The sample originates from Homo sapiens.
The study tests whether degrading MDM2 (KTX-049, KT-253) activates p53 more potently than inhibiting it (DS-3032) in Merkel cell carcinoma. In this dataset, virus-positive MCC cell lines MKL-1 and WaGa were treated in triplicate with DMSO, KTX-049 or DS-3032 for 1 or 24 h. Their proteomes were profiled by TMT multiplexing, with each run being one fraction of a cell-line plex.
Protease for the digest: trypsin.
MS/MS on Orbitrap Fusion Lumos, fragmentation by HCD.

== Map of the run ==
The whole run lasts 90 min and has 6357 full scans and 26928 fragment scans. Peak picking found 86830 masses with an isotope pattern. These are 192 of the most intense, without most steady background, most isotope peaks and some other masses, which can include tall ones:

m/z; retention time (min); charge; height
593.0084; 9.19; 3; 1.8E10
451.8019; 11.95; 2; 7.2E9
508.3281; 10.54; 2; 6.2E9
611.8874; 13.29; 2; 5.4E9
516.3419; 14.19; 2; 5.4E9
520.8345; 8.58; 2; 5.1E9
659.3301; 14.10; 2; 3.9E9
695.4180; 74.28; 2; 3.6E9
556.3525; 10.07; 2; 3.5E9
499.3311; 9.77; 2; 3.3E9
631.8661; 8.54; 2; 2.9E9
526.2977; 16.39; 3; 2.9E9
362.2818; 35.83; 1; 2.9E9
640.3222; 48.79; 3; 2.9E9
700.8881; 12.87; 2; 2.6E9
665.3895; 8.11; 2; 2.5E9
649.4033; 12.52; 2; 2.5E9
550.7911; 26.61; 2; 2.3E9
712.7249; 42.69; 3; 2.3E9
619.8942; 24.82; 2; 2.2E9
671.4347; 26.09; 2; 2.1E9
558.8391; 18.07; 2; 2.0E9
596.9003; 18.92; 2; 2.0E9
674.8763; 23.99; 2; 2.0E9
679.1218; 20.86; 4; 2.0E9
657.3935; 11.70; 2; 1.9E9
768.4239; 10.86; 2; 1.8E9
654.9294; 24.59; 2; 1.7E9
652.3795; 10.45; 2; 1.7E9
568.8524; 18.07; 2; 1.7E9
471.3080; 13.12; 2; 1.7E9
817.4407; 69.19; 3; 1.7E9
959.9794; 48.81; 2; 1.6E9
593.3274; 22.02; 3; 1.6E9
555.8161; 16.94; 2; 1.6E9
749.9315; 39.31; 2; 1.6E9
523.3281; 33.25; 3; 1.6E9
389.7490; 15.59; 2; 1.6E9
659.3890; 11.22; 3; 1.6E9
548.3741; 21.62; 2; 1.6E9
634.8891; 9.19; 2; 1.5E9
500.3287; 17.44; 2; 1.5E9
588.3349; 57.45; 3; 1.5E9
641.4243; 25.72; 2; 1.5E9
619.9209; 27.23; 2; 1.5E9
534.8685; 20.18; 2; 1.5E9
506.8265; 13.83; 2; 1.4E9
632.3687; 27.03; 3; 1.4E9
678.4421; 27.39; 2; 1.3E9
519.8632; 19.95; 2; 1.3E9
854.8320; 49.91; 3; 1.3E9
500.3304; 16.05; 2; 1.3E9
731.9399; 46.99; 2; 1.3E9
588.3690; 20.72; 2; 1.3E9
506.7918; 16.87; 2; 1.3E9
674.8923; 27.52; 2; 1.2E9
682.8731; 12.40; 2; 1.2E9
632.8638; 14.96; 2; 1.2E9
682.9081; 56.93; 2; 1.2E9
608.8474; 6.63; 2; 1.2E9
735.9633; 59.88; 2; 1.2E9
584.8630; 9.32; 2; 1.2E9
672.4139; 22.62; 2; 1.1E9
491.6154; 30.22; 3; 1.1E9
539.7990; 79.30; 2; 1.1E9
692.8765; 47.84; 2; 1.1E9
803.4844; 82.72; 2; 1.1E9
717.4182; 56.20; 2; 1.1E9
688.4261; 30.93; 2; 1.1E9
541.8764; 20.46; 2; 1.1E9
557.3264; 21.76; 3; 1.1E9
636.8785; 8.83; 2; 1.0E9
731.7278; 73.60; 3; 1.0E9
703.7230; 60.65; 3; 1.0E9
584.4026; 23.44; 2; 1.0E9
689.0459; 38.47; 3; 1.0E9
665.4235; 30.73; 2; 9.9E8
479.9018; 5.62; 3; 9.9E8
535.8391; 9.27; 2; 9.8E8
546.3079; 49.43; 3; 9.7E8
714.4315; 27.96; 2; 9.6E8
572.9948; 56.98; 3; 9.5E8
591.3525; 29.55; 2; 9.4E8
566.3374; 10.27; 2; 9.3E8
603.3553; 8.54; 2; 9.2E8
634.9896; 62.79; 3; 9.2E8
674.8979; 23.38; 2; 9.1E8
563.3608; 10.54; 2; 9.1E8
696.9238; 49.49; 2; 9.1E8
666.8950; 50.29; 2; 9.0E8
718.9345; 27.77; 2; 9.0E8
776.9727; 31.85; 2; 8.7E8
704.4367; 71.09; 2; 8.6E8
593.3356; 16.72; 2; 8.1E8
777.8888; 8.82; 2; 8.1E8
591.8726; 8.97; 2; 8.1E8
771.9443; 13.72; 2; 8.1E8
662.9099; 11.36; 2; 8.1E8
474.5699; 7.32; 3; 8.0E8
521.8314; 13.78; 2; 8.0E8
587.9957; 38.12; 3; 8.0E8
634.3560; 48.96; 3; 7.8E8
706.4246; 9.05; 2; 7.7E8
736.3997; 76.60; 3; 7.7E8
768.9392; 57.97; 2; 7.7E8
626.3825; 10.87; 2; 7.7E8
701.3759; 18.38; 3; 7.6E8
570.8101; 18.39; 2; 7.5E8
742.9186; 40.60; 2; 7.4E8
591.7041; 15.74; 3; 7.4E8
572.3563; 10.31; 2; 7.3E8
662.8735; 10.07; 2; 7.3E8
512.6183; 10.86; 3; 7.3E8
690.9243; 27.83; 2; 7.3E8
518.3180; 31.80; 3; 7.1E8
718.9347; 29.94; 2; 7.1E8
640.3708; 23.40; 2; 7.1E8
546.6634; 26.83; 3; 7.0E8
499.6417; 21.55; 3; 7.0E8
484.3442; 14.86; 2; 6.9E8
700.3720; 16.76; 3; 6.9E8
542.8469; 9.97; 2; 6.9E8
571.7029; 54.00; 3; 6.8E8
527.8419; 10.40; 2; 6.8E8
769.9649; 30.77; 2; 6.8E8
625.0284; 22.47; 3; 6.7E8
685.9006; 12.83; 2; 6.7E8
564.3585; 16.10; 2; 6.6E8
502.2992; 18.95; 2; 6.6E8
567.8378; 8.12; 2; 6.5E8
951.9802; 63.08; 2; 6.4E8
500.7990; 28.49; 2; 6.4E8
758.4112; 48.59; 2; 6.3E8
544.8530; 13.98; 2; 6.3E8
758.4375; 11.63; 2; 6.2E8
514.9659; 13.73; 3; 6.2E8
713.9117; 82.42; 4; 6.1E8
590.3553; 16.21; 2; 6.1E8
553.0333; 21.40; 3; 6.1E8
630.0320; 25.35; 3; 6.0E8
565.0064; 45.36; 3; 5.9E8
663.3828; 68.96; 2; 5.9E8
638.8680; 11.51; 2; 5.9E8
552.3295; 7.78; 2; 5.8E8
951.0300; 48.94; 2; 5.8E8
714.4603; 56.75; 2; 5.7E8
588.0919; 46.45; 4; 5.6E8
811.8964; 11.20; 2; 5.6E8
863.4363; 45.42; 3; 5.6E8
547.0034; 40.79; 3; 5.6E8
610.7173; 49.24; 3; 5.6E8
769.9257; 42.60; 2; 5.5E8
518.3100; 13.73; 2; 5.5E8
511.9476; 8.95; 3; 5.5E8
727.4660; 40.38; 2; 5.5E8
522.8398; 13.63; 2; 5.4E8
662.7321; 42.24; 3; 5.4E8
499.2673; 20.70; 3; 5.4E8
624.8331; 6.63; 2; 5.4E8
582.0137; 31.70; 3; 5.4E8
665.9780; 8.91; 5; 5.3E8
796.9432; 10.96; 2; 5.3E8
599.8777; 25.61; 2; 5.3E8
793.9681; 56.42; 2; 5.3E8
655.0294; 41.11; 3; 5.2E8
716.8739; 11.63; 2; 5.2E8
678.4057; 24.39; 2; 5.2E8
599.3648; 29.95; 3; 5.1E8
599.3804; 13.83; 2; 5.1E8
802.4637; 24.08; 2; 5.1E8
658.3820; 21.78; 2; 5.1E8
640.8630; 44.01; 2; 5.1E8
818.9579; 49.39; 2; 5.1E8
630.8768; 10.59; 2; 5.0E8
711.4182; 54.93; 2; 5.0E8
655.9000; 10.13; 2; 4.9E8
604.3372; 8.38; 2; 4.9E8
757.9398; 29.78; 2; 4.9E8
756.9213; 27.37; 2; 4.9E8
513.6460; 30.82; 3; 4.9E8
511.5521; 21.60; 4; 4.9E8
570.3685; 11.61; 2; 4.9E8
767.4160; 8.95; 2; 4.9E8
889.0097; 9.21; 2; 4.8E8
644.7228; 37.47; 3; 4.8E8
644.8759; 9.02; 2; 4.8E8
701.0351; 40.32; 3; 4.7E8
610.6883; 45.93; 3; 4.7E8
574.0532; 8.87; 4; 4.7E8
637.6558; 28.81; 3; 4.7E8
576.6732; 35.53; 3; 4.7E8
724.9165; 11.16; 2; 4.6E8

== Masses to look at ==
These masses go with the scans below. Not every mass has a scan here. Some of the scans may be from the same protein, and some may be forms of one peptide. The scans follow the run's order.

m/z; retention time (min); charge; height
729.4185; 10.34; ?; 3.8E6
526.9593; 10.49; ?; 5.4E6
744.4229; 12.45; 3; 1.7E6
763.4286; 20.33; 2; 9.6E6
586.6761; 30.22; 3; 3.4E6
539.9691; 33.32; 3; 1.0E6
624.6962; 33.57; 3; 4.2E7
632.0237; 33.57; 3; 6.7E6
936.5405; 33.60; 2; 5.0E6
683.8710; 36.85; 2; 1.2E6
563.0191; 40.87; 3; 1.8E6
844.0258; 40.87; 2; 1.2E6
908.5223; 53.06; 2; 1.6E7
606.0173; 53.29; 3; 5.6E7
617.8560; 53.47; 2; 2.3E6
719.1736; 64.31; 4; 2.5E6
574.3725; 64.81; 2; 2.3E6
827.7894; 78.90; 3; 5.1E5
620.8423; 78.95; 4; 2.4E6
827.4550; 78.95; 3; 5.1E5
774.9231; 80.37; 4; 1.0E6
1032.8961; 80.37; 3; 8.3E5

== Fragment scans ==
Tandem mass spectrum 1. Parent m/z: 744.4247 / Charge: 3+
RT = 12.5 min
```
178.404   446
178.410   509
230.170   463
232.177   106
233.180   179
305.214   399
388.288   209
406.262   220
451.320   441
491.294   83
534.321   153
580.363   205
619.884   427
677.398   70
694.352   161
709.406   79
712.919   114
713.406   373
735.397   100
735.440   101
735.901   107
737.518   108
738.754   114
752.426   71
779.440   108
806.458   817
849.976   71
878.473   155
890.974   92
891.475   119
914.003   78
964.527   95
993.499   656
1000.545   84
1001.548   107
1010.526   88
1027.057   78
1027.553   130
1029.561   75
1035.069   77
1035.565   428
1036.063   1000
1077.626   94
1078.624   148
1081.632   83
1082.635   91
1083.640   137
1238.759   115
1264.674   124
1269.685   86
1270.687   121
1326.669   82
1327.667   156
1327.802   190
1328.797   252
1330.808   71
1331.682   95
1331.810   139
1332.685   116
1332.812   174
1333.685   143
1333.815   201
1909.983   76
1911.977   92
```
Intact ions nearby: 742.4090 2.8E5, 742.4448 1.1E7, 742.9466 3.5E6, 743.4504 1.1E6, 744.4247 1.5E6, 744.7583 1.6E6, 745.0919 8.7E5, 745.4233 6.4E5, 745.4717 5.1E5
Best hit: (+304.21)-TQC(+57.02)IADK(+304.21)PEEK(+304.21) (confidence 99%)
From: Latent-transforming growth factor beta-binding protein 3 (LTBP3, Q9NS15)
Assigned peaks: 305.21 whole tag, 406.26 b1, 451.32 y1, 534.32 b2, 580.36 y2, 619.88 y5++, 677.40 y6++, 694.35 b3, 709.41 y3, 712.92 y7++, 713.41 b7++, 738.75 parent-NH3+++, 806.46 y4, 878.47 b5, 890.97 b10++, 891.48 b10++ iso1, 993.50 b6, 1238.76 y5

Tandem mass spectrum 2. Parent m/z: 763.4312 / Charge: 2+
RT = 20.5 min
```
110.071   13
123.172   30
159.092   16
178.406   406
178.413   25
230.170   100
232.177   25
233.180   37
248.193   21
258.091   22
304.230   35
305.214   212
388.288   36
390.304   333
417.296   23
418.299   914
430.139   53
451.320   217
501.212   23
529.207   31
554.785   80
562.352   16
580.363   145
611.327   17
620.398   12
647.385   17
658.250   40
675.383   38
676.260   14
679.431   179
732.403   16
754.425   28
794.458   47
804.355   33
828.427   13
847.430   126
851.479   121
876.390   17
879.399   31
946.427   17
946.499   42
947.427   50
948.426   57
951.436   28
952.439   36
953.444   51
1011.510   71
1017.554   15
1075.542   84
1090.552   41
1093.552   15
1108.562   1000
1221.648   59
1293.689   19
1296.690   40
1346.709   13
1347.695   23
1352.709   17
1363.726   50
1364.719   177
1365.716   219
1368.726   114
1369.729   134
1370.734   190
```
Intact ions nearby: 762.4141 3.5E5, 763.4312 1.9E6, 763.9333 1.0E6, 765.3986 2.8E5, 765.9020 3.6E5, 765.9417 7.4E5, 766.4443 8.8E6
Best hit: (+304.21)-LPC(+57.02)GDVEK(+304.21) (confidence 99%)
From: Protein CLEC16A (CLEC16A, Q2KHT3)
Assigned peaks: 258.09 internal-PC(+57.02), 305.21 whole tag, 390.30 a1, 418.30 b1, 430.14 internal-PC(+57.02)GD, 451.32 y1, 529.21 internal-PC(+57.02)GDV, 554.79 y7++, 562.35 y2-H2O, 580.36 y2, 647.39 a3, 658.25 internal-PC(+57.02)GDVE, 675.38 b3, 679.43 y3, 732.40 b4, 754.43 parent-H2O++, 794.46 y4, 847.43 b5, 851.48 y5, 946.50 b6, 1011.51 y6, 1075.54 b7, 1090.55 y7-H2O, 1108.56 y7

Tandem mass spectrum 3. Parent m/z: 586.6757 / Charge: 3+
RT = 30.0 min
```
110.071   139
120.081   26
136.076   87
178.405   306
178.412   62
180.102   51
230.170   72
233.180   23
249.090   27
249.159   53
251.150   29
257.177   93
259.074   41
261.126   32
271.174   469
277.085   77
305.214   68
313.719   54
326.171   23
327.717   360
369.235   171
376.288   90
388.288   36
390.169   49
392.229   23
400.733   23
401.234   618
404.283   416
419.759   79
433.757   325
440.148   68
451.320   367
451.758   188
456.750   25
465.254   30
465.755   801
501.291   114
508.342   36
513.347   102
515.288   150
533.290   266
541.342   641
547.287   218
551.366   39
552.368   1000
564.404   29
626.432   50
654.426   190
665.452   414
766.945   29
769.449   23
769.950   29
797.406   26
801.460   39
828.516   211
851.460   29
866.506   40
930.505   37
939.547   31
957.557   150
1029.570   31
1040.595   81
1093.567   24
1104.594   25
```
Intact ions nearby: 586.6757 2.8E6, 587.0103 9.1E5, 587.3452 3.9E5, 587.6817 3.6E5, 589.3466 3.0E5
Best hit: (+304.21)-VHLM(+15.99)EYITK(+304.21) (confidence 99%)
From: BTB/POZ domain-containing protein KCTD6 (KCTD6, Q8NC69)
Assigned peaks: 110.07 immonium H, 136.08 immonium Y, 249.09 internal-M(+15.99)E-CO, 251.15 internal-HL, 259.07 internal-M(+15.99)E-H2O, 261.13 internal-LM(+15.99), 271.17 b2++, 277.09 internal-M(+15.99)E, 305.21 whole tag, 327.72 b3++, 376.29 a1, 390.17 internal-LM(+15.99)E, 392.23 b4-H2O++, 401.23 b4++, 404.28 b1, 440.15 internal-M(+15.99)EY, 451.32 y1, 456.75 b5-H2O++, 465.76 b5++, 513.35 a2, 541.34 b2, 547.29 b6++, 552.37 y2, 626.43 a3, 654.43 b3, 665.45 y3, 801.46 b4, 828.52 y4, 866.51 b5-CH4SO, 930.51 b5, 939.55 y5-H2O, 957.56 y5, 1029.57 b6-CH4SO, 1040.60 y6-CH4SO, 1093.57 b6, 1104.59 y6

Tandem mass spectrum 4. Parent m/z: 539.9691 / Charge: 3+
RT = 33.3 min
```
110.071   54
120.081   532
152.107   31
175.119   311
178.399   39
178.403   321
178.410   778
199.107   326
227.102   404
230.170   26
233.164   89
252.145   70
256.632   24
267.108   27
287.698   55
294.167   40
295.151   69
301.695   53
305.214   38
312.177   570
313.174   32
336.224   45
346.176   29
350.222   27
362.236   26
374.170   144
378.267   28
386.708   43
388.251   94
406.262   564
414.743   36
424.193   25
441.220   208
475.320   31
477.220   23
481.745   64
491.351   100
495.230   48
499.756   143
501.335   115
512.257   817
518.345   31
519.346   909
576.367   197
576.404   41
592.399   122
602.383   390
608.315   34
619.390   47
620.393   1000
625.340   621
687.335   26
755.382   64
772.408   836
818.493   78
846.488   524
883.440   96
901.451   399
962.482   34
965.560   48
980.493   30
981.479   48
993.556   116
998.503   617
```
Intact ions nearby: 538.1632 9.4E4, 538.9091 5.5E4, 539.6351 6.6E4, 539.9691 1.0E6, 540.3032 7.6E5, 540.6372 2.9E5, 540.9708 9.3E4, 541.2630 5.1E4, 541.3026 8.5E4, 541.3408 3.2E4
Best hit: (+304.21)-TLTPEFLAEHR (confidence 99%)
From: Choline-phosphate cytidylyltransferase A (PCYT1A, P49585)
Assigned peaks: 110.07 immonium H, 120.08 immonium F, 175.12 y1, 199.11 internal-TP, 227.10 internal-PE, 256.63 y4++, 267.11 internal-EH, 294.17 y2-H2O, 295.15 y2-NH3, 305.21 whole tag, 312.18 y2, 313.17 y5++, 374.17 internal-PEF, 378.27 a1, 386.71 y6++, 406.26 b1, 424.19 y3-NH3, 441.22 y3, 491.35 a2, 495.23 y4-NH3, 499.76 y8++, 501.34 b2-H2O, 512.26 y4, 519.35 b2, 592.40 a3, 602.38 b3-H2O, 608.32 y5-NH3, 620.39 b3, 625.34 y5, 687.34 internal-PEFLAE, 755.38 y6-NH3, 772.41 y6, 818.49 a5, 846.49 b5, 883.44 y7-H2O, 901.45 y7, 965.56 a6, 980.49 y8-H2O, 981.48 y8-NH3, 993.56 b6, 998.50 y8

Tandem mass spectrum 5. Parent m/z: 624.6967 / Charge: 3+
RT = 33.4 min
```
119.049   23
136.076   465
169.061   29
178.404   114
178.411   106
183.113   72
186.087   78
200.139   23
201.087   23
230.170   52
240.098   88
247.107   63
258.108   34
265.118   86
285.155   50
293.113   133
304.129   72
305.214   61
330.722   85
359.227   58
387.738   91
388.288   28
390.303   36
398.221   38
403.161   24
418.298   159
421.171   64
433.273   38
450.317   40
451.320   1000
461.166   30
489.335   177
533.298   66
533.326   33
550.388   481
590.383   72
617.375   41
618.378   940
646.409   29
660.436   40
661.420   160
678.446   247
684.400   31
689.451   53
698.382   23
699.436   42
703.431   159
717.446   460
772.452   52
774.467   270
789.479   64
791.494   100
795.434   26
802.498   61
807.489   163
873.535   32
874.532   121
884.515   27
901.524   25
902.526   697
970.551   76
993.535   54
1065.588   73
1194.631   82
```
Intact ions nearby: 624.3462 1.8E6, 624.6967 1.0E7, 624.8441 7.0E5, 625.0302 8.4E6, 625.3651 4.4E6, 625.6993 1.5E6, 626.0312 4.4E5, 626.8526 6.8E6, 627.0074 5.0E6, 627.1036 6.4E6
Best hit: (+304.21)-LAEVGQYEQVK(+304.21) (confidence 99%)
From: CCR4-NOT transcription complex subunit 1 (CNOT1, A5YKK6)
Assigned peaks: 136.08 immonium Y, 186.09 internal-GQ, 201.09 internal-AE, 240.10 internal-EQ-H2O, 258.11 internal-EQ, 265.12 internal-YE-CO, 285.16 internal-VGQ, 293.11 internal-YE, 305.21 whole tag, 390.30 a1, 403.16 internal-QYE-H2O, 418.30 b1, 421.17 internal-QYE, 451.32 y1, 489.34 b2, 550.39 y2, 590.38 a3, 618.38 b3, 660.44 y3-H2O, 661.42 y3-NH3, 678.45 y3, 689.45 a4, 699.44 b4-H2O, 717.45 b4, 774.47 b5, 789.48 y4-H2O, 807.49 y4, 874.53 a6, 884.52 b6-H2O, 902.53 b6, 970.55 y5, 1065.59 b7, 1194.63 b8

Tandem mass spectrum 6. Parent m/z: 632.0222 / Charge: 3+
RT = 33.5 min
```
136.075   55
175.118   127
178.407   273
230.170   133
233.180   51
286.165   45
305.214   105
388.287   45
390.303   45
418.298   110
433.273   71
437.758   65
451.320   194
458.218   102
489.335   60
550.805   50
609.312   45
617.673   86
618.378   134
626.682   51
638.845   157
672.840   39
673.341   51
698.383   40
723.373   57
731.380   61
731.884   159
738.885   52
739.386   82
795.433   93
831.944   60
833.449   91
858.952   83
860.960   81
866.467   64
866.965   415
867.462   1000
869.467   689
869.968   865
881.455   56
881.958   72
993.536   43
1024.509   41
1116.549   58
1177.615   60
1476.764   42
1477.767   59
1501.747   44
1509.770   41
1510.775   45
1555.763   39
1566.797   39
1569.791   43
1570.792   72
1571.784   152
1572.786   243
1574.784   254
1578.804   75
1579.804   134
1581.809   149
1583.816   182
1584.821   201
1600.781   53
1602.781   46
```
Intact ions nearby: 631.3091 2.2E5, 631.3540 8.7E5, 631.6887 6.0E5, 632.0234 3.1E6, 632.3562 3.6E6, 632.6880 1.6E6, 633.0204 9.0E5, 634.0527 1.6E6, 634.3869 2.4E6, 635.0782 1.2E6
Best hit: (+304.21)-LAEVGQYEQVK(+304.21) and a sodium ion in place of a proton (+21.982 Da), position not fixed by the fragments (confidence 25%)
From: CCR4-NOT transcription complex subunit 1 (CNOT1, A5YKK6), if the peptide is right
Assigned peaks: 136.08 immonium Y, 305.21 whole tag, 390.30 a1, 418.30 b1, 451.32 y1, 489.34 b2, 618.38 b3, 638.85 y8++, 738.89 y10++, 739.39 y10++ iso1, 1177.62 y7, 1476.76 y10, 1477.77 y10 iso1

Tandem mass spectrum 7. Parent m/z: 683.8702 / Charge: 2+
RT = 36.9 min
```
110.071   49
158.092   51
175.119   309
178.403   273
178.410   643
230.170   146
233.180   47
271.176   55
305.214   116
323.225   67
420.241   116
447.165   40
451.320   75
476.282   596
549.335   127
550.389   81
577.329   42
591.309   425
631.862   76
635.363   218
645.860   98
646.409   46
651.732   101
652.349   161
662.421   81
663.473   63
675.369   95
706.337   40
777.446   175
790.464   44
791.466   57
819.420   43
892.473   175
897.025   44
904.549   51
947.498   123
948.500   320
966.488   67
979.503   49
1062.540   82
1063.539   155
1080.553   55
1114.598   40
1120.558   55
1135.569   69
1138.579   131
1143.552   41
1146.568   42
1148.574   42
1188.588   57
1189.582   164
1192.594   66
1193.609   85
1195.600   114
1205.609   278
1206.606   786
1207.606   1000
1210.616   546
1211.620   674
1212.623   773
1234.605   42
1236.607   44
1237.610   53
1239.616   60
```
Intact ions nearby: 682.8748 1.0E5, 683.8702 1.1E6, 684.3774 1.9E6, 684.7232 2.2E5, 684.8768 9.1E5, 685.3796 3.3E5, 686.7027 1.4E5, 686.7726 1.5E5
Best hit: (+304.21)-DILSGLC(+57.02)ER (confidence 90%)
From: Regulator of G-protein signaling 12 (RGS12, O14924)
Assigned peaks: 158.09 y1-NH3, 175.12 y1, 305.21 whole tag, 420.24 b1, 447.17 y3-NH3, 646.41 b3, 790.46 b5, 947.50 y8

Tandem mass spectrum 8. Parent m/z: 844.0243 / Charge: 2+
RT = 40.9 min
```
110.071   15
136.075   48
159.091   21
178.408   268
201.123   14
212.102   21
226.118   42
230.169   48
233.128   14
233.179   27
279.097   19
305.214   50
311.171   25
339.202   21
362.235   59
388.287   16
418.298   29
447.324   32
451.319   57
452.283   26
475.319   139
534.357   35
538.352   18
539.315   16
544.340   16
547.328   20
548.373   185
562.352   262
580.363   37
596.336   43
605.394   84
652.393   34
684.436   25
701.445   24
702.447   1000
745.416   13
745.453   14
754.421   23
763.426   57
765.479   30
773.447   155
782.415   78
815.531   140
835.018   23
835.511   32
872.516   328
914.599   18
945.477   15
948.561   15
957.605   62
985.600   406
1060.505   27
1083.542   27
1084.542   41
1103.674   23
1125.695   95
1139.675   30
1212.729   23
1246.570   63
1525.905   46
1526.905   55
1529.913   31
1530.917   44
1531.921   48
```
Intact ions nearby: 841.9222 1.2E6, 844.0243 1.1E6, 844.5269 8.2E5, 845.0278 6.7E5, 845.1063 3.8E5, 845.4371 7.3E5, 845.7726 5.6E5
Best hit: (+304.21)-GLSPNVLPGPK(+304.21) (confidence 99%)
From: Dachshund homolog 1 (DACH1, Q9UI36)
Assigned peaks: 201.12 internal-LS, 212.10 internal-PN, 305.21 whole tag, 311.17 internal-PNV, 362.24 b1, 447.32 a2, 451.32 y1, 475.32 b2, 534.36 a3, 544.34 b3-H2O, 548.37 y2, 562.35 b3, 605.39 y3, 684.44 y4-H2O, 702.45 y4, 745.45 a5, 773.45 b5, 815.53 y5, 835.02 parent-H2O++, 835.51 parent-NH3++, 872.52 b6, 914.60 y6, 957.61 a7, 985.60 b7, 1125.70 y8, 1139.68 b9, 1212.73 y9

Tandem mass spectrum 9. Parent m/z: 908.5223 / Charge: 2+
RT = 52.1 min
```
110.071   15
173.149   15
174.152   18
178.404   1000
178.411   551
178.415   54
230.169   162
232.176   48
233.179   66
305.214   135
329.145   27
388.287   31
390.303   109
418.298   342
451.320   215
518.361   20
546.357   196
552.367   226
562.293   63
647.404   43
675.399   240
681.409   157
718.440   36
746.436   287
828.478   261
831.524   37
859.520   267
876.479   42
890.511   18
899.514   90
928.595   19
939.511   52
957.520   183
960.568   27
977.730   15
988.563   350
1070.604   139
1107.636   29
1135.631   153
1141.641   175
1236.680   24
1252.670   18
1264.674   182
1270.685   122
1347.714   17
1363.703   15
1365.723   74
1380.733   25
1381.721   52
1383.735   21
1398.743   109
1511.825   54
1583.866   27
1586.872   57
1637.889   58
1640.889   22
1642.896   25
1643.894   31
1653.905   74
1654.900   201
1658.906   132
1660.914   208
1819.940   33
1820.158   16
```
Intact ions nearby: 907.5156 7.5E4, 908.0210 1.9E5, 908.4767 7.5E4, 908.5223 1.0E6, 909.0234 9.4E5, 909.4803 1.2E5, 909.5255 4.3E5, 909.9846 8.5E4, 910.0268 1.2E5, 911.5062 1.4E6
Best hit: (+304.21)-LQEALEFETK(+304.21) (confidence 99%)
From: Dachshund homolog 1 (DACH1, Q9UI36)
Assigned peaks: 305.21 whole tag, 329.15 internal-QEA, 390.30 a1, 418.30 b1, 451.32 y1, 518.36 a2, 546.36 b2, 552.37 y2, 647.40 a3, 675.40 b3, 681.41 y3, 718.44 a4, 746.44 b4, 828.48 y4, 831.52 a5, 859.52 b5, 899.51 parent-H2O++, 939.51 y5-H2O, 957.52 y5, 960.57 a6, 988.56 b6, 1070.60 y6, 1107.64 a7, 1135.63 b7, 1141.64 y7, 1236.68 a8, 1252.67 y8-H2O, 1264.67 b8, 1270.69 y8, 1347.71 b9-H2O, 1365.72 b9, 1380.73 y9-H2O, 1381.72 y9-NH3, 1398.74 y9

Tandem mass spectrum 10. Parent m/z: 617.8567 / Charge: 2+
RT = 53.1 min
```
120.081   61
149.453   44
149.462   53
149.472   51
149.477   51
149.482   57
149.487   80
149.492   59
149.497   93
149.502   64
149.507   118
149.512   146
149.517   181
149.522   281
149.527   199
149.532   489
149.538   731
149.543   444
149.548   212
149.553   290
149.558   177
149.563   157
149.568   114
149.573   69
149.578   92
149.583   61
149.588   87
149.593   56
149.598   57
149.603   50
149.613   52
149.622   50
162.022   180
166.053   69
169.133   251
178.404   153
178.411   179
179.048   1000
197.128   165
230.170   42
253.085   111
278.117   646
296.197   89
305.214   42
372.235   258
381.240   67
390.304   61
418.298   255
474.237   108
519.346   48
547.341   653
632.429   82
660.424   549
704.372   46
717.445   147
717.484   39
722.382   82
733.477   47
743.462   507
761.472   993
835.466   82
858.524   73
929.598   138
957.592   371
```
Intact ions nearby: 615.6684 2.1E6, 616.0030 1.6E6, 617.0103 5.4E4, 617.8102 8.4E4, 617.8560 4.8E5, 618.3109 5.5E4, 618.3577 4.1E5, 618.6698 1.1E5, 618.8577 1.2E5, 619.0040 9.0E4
Best hit: (+304.21)-LEITPVVC(+57.02) (confidence 99%)
From: Dachshund homolog 1 (DACH1, Q9UI36)
Assigned peaks: 169.13 internal-PV-CO, 179.05 y1, 197.13 internal-PV, 278.12 y2, 296.20 internal-PVV, 305.21 whole tag, 390.30 a1, 418.30 b1, 474.24 y4, 519.35 a2, 547.34 b2, 632.43 a3, 660.42 b3, 733.48 a4, 743.46 b4-H2O, 761.47 b4, 858.52 b5, 929.60 a6, 957.59 b6

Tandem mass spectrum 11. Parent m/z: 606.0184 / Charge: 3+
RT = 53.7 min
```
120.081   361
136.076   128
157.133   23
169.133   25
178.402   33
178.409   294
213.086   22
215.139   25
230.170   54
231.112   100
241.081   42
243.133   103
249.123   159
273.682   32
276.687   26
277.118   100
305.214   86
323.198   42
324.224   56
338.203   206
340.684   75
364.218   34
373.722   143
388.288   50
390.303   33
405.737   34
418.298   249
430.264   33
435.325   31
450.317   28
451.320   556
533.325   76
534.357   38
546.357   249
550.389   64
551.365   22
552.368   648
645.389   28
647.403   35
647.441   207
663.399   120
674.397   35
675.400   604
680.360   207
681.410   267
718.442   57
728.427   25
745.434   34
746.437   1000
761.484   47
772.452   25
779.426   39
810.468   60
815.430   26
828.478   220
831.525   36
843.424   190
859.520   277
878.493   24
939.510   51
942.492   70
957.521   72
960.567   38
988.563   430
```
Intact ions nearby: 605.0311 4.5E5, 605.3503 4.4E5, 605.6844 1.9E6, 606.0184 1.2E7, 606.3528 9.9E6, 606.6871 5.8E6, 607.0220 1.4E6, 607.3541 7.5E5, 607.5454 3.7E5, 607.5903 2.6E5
The same neutral mass as scan 9, in a different charge state, but 2 min later. The peaks in common include that scan's b4, b5, b6, y1, y2, y3, y4 and y5.
Best hit: (+304.21)-LQEALEFETK(+304.21) (confidence 99%)
From: Dachshund homolog 1 (DACH1, Q9UI36)
Assigned peaks: 120.08 immonium F, 215.14 internal-LE-CO, 243.13 internal-LE, 249.12 internal-EF-CO, 276.69 y2++, 277.12 internal-EF, 305.21 whole tag, 390.30 a1, 405.74 y4-H2O++, 418.30 b1, 451.32 y1, 534.36 y2-H2O, 546.36 b2, 552.37 y2, 647.40 a3, 663.40 y3-H2O, 675.40 b3, 681.41 y3, 718.44 a4, 728.43 b4-H2O, 746.44 b4, 810.47 y4-H2O, 828.48 y4, 831.53 a5, 859.52 b5, 939.51 y5-H2O, 957.52 y5, 960.57 a6, 988.56 b6

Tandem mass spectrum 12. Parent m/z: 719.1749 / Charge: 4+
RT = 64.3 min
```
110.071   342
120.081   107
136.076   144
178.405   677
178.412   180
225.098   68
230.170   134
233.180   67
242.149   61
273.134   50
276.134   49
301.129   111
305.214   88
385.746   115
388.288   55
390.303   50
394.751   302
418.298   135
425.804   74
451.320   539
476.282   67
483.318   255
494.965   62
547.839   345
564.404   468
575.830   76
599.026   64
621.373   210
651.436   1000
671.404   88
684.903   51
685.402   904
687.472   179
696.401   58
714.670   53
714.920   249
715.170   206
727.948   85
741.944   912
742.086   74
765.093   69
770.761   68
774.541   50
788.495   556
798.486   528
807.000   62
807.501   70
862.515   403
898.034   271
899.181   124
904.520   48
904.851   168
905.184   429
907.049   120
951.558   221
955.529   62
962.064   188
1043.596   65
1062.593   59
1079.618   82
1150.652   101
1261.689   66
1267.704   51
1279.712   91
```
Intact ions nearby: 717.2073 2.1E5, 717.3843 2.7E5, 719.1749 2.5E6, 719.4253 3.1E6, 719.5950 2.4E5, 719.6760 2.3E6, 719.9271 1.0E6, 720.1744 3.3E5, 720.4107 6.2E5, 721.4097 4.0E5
Best hit: (+304.21)-IK(+304.21)DEFQLLQAQYHSLK(+304.21) (confidence 99%)
From: TLE family member 5 (TLE5, Q08117)
Assigned peaks: 110.07 immonium H, 120.08 immonium F, 136.08 immonium Y, 225.10 internal-HS, 242.15 internal-QL, 273.13 internal-YH-CO, 276.13 internal-FQ, 301.13 internal-YH, 305.21 whole tag, 385.75 y4-H2O++, 390.30 a1, 394.75 y4++, 418.30 b1, 425.80 b2++, 451.32 y1, 476.28 y5++, 483.32 b3++, 547.84 b4++, 564.40 y2, 575.83 y7++, 621.37 b5++, 651.44 y3, 685.40 b6++, 696.40 y9++, 714.67 parent-H2O++++, 714.92 parent-NH3++++, 715.17 parent-NH3++++ iso1, 741.94 b7++, 770.76 b14+++, 788.50 y4, 798.49 b8++, 862.52 b9++, 898.03 b10++, 951.56 y5, 962.06 b11++, 1043.60 b12++, 1062.59 y6-NH3, 1079.62 y6, 1150.65 y7, 1261.69 y8-NH3

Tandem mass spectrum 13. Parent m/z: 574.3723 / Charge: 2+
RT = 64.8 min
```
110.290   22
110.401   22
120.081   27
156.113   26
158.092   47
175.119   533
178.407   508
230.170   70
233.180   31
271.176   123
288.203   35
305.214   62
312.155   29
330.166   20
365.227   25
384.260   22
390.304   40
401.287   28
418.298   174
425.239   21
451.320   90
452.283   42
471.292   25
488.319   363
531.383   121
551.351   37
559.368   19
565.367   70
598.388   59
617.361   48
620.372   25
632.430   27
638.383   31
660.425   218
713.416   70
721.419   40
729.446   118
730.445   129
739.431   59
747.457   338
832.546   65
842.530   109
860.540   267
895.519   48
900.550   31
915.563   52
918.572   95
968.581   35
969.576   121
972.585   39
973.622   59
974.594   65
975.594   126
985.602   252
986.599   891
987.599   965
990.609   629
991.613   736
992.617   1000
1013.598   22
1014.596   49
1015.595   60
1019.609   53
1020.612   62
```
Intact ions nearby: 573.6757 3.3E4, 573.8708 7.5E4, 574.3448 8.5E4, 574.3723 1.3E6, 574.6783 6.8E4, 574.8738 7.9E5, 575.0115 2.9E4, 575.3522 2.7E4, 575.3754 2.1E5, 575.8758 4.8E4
Best hit: (+304.21)-LIESLLR (confidence 65%); (+304.21)-LLESLIR (confidence 30%)
I/L variants: identical fragment masses.
From: CCR4-NOT transcription complex subunit 1 (CNOT1, A5YKK6) (or a close relative)
Assigned peaks under the best match: 158.09 y1-NH3, 175.12 y1, 271.18 y2-NH3, 288.20 y2, 305.21 whole tag, 312.16 internal-IES-H2O, 330.17 internal-IES, 384.26 y3-NH3, 390.30 a1, 401.29 y3, 418.30 b1, 471.29 y4-NH3, 488.32 y4, 531.38 b2, 565.37 parent-H2O++, 617.36 y5, 632.43 a3, 660.43 b3, 713.42 y6-NH3, 729.45 b4-H2O, 730.45 y6, 747.46 b4, 832.55 a5, 842.53 b5-H2O, 860.54 b5, 973.62 b6

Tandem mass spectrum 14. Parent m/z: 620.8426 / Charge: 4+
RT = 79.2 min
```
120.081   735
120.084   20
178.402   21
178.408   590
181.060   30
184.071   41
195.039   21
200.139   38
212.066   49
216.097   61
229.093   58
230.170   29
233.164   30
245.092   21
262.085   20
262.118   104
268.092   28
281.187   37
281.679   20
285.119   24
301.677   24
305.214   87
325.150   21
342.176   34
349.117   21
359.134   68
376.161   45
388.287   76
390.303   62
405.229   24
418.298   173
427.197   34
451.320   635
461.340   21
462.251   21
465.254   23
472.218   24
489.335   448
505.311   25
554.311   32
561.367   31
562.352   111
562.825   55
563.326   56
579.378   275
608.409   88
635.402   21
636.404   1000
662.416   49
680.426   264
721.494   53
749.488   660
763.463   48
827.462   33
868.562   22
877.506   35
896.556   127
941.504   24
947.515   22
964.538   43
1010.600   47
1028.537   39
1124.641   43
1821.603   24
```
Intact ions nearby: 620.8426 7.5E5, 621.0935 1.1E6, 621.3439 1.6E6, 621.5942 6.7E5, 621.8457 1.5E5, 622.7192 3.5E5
Best hit: (+304.21)-IAFIFNNLSQSNM(+15.99)TQK(+304.21) (confidence 99%)
From: CCR4-NOT transcription complex subunit 1 (CNOT1, A5YKK6)
Assigned peaks: 120.08 immonium F, 216.10 internal-SQ, 229.09 internal-NN, 262.09 internal-NM(+15.99), 262.12 internal-FN, 281.68 y2-NH3++, 305.21 whole tag, 342.18 internal-NNL, 349.12 internal-SNM(+15.99), 376.16 internal-FNN, 390.30 a1, 405.23 y4-H2O++, 418.30 b1, 451.32 y1, 461.34 a2, 462.25 y5-H2O++, 489.34 b2, 561.37 y2-H2O, 562.35 y2-NH3, 579.38 y2, 608.41 a3, 636.40 b3, 662.42 y3-H2O, 680.43 y3, 721.49 a4, 749.49 b4, 763.46 y4-CH4SO, 827.46 y4, 868.56 a5, 877.51 y5-CH4SO, 896.56 b5, 941.50 y5, 964.54 y6-CH4SO, 1010.60 b6, 1028.54 y6, 1124.64 b7

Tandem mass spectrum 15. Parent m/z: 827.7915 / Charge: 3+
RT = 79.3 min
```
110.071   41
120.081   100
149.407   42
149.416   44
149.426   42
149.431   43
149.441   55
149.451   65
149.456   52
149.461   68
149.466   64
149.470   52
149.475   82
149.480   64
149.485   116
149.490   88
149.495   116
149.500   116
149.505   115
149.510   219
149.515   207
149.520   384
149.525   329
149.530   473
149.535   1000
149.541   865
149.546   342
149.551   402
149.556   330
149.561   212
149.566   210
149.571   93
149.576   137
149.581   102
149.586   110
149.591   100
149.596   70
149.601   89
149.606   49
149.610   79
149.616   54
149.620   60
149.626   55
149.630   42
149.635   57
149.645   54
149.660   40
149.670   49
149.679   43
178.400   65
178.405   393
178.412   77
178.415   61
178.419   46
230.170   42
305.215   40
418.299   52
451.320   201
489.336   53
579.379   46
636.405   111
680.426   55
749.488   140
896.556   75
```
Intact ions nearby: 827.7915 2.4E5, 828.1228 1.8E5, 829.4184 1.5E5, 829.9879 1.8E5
Best hit: (+304.21)-IAFIFNNLSQSNM(+15.99)TQK(+304.21) via the M+1 peak (confidence 70%)
From: CCR4-NOT transcription complex subunit 1 (CNOT1, A5YKK6), if the peptide is right
Assigned peaks: 120.08 immonium F, 305.22 whole tag, 418.30 b1, 451.32 y1, 489.34 b2, 579.38 y2, 636.41 b3, 680.43 y3, 749.49 b4, 896.56 b5

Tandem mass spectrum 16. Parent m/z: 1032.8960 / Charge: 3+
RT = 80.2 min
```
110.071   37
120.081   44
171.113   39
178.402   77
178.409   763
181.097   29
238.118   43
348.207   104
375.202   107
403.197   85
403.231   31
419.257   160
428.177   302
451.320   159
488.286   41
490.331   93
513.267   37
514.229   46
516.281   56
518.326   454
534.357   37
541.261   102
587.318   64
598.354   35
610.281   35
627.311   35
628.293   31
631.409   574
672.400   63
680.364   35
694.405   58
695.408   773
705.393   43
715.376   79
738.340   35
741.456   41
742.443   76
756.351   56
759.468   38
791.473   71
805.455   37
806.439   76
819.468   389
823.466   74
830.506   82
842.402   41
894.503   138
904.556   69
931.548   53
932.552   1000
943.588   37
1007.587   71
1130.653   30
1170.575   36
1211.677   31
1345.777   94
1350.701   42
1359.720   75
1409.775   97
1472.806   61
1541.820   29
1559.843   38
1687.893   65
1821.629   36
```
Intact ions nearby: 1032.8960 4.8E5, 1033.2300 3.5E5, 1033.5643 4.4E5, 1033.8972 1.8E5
Best hit: (+304.21)-NVPGFLPTNDLSQPTGFLAQPM(+15.99)K(+304.21) (confidence 99%)
From: CCR4-NOT transcription complex subunit 1 (CNOT1, A5YKK6)
Assigned peaks: 120.08 immonium F, 348.21 y3++, 403.20 internal-PTGF, 419.26 b1, 428.18 internal-PTND, 451.32 y1, 490.33 a2, 516.28 internal-PTGFL, 518.33 b2, 534.36 y2-CH4SO, 541.26 internal-PTNDL, 587.32 internal-PTGFLA, 598.35 y2, 628.29 internal-PTNDLS, 631.41 y3-CH4SO, 672.40 b4, 695.41 y3, 705.39 y10++, 759.47 y4-CH4SO, 791.47 a5, 805.46 y4-H2O, 806.44 y4-NH3, 819.47 b5, 823.47 y4, 830.51 y5-CH4SO, 894.50 y5, 904.56 a6, 932.55 b6, 943.59 y6-CH4SO, 1007.59 y6, 1130.65 b8, 1211.68 y8, 1345.78 y10-CH4SO, 1359.72 b10, 1409.78 y10, 1472.81 b11, 1541.82 b12-H2O, 1559.84 b12, 1687.89 b13

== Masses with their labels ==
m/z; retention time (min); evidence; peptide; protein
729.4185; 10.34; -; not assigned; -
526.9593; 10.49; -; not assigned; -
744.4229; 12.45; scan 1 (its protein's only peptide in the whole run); (+304.21)-TQC(+57.02)IADK(+304.21)PEEK(+304.21); LTBP3 (rests on one peptide)
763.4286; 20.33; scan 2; (+304.21)-LPC(+57.02)GDVEK(+304.21); CLEC16A
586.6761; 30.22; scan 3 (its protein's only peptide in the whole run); (+304.21)-VHLM(+15.99)EYITK(+304.21); KCTD6 (rests on one peptide)
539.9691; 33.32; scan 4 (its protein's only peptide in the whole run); (+304.21)-TLTPEFLAEHR; PCYT1A (rests on one peptide)
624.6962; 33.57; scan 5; (+304.21)-LAEVGQYEQVK(+304.21); CNOT1
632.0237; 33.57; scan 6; (+304.21)-LAEVGQYEQVK(+304.21), carrying a sodium ion in place of a proton (+21.982 Da) at an undetermined site (only a guess); CNOT1, if the peptide is right
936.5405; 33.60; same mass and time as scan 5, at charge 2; (+304.21)-LAEVGQYEQVK(+304.21); CNOT1
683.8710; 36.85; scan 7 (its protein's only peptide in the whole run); (+304.21)-DILSGLC(+57.02)ER; RGS12 (rests on one peptide)
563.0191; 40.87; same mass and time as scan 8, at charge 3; (+304.21)-GLSPNVLPGPK(+304.21); DACH1
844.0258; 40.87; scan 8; (+304.21)-GLSPNVLPGPK(+304.21); DACH1
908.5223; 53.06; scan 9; (+304.21)-LQEALEFETK(+304.21); DACH1
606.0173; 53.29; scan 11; (+304.21)-LQEALEFETK(+304.21); DACH1
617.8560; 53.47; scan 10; (+304.21)-LEITPVVC(+57.02); DACH1
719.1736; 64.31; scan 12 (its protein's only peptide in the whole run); (+304.21)-IK(+304.21)DEFQLLQAQYHSLK(+304.21); TLE5 (rests on one peptide)
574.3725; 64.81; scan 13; (+304.21)-LIESLLR (I or L uncertain); CNOT1 (or a close relative)
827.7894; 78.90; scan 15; (+304.21)-IAFIFNNLSQSNM(+15.99)TQK(+304.21) via the M+1 peak (uncertain); CNOT1, if the peptide is right
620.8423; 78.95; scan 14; (+304.21)-IAFIFNNLSQSNM(+15.99)TQK(+304.21); CNOT1
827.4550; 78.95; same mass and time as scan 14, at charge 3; (+304.21)-IAFIFNNLSQSNM(+15.99)TQK(+304.21); CNOT1
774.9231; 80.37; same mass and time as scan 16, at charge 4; (+304.21)-NVPGFLPTNDLSQPTGFLAQPM(+15.99)K(+304.21); CNOT1
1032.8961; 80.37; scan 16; (+304.21)-NVPGFLPTNDLSQPTGFLAQPM(+15.99)K(+304.21); CNOT1

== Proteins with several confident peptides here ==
- Scans 5, 13, 14 and 16: 4 peptides of CCR4-NOT transcription complex subunit 1 (CNOT1, A5YKK6). These scans cover residues 453-470, 1099-1114 and 1578-1600 of its 2376 residues. 1 of the peptides could also come from a close relative. Scans 6 and 15 may belong here too.
- Scans 8, 9, 10 and 11: 3 peptides of Dachshund homolog 1 (DACH1, Q9UI36). These scans cover residues 236-243, 545-555 and 692-701 of its 758 residues.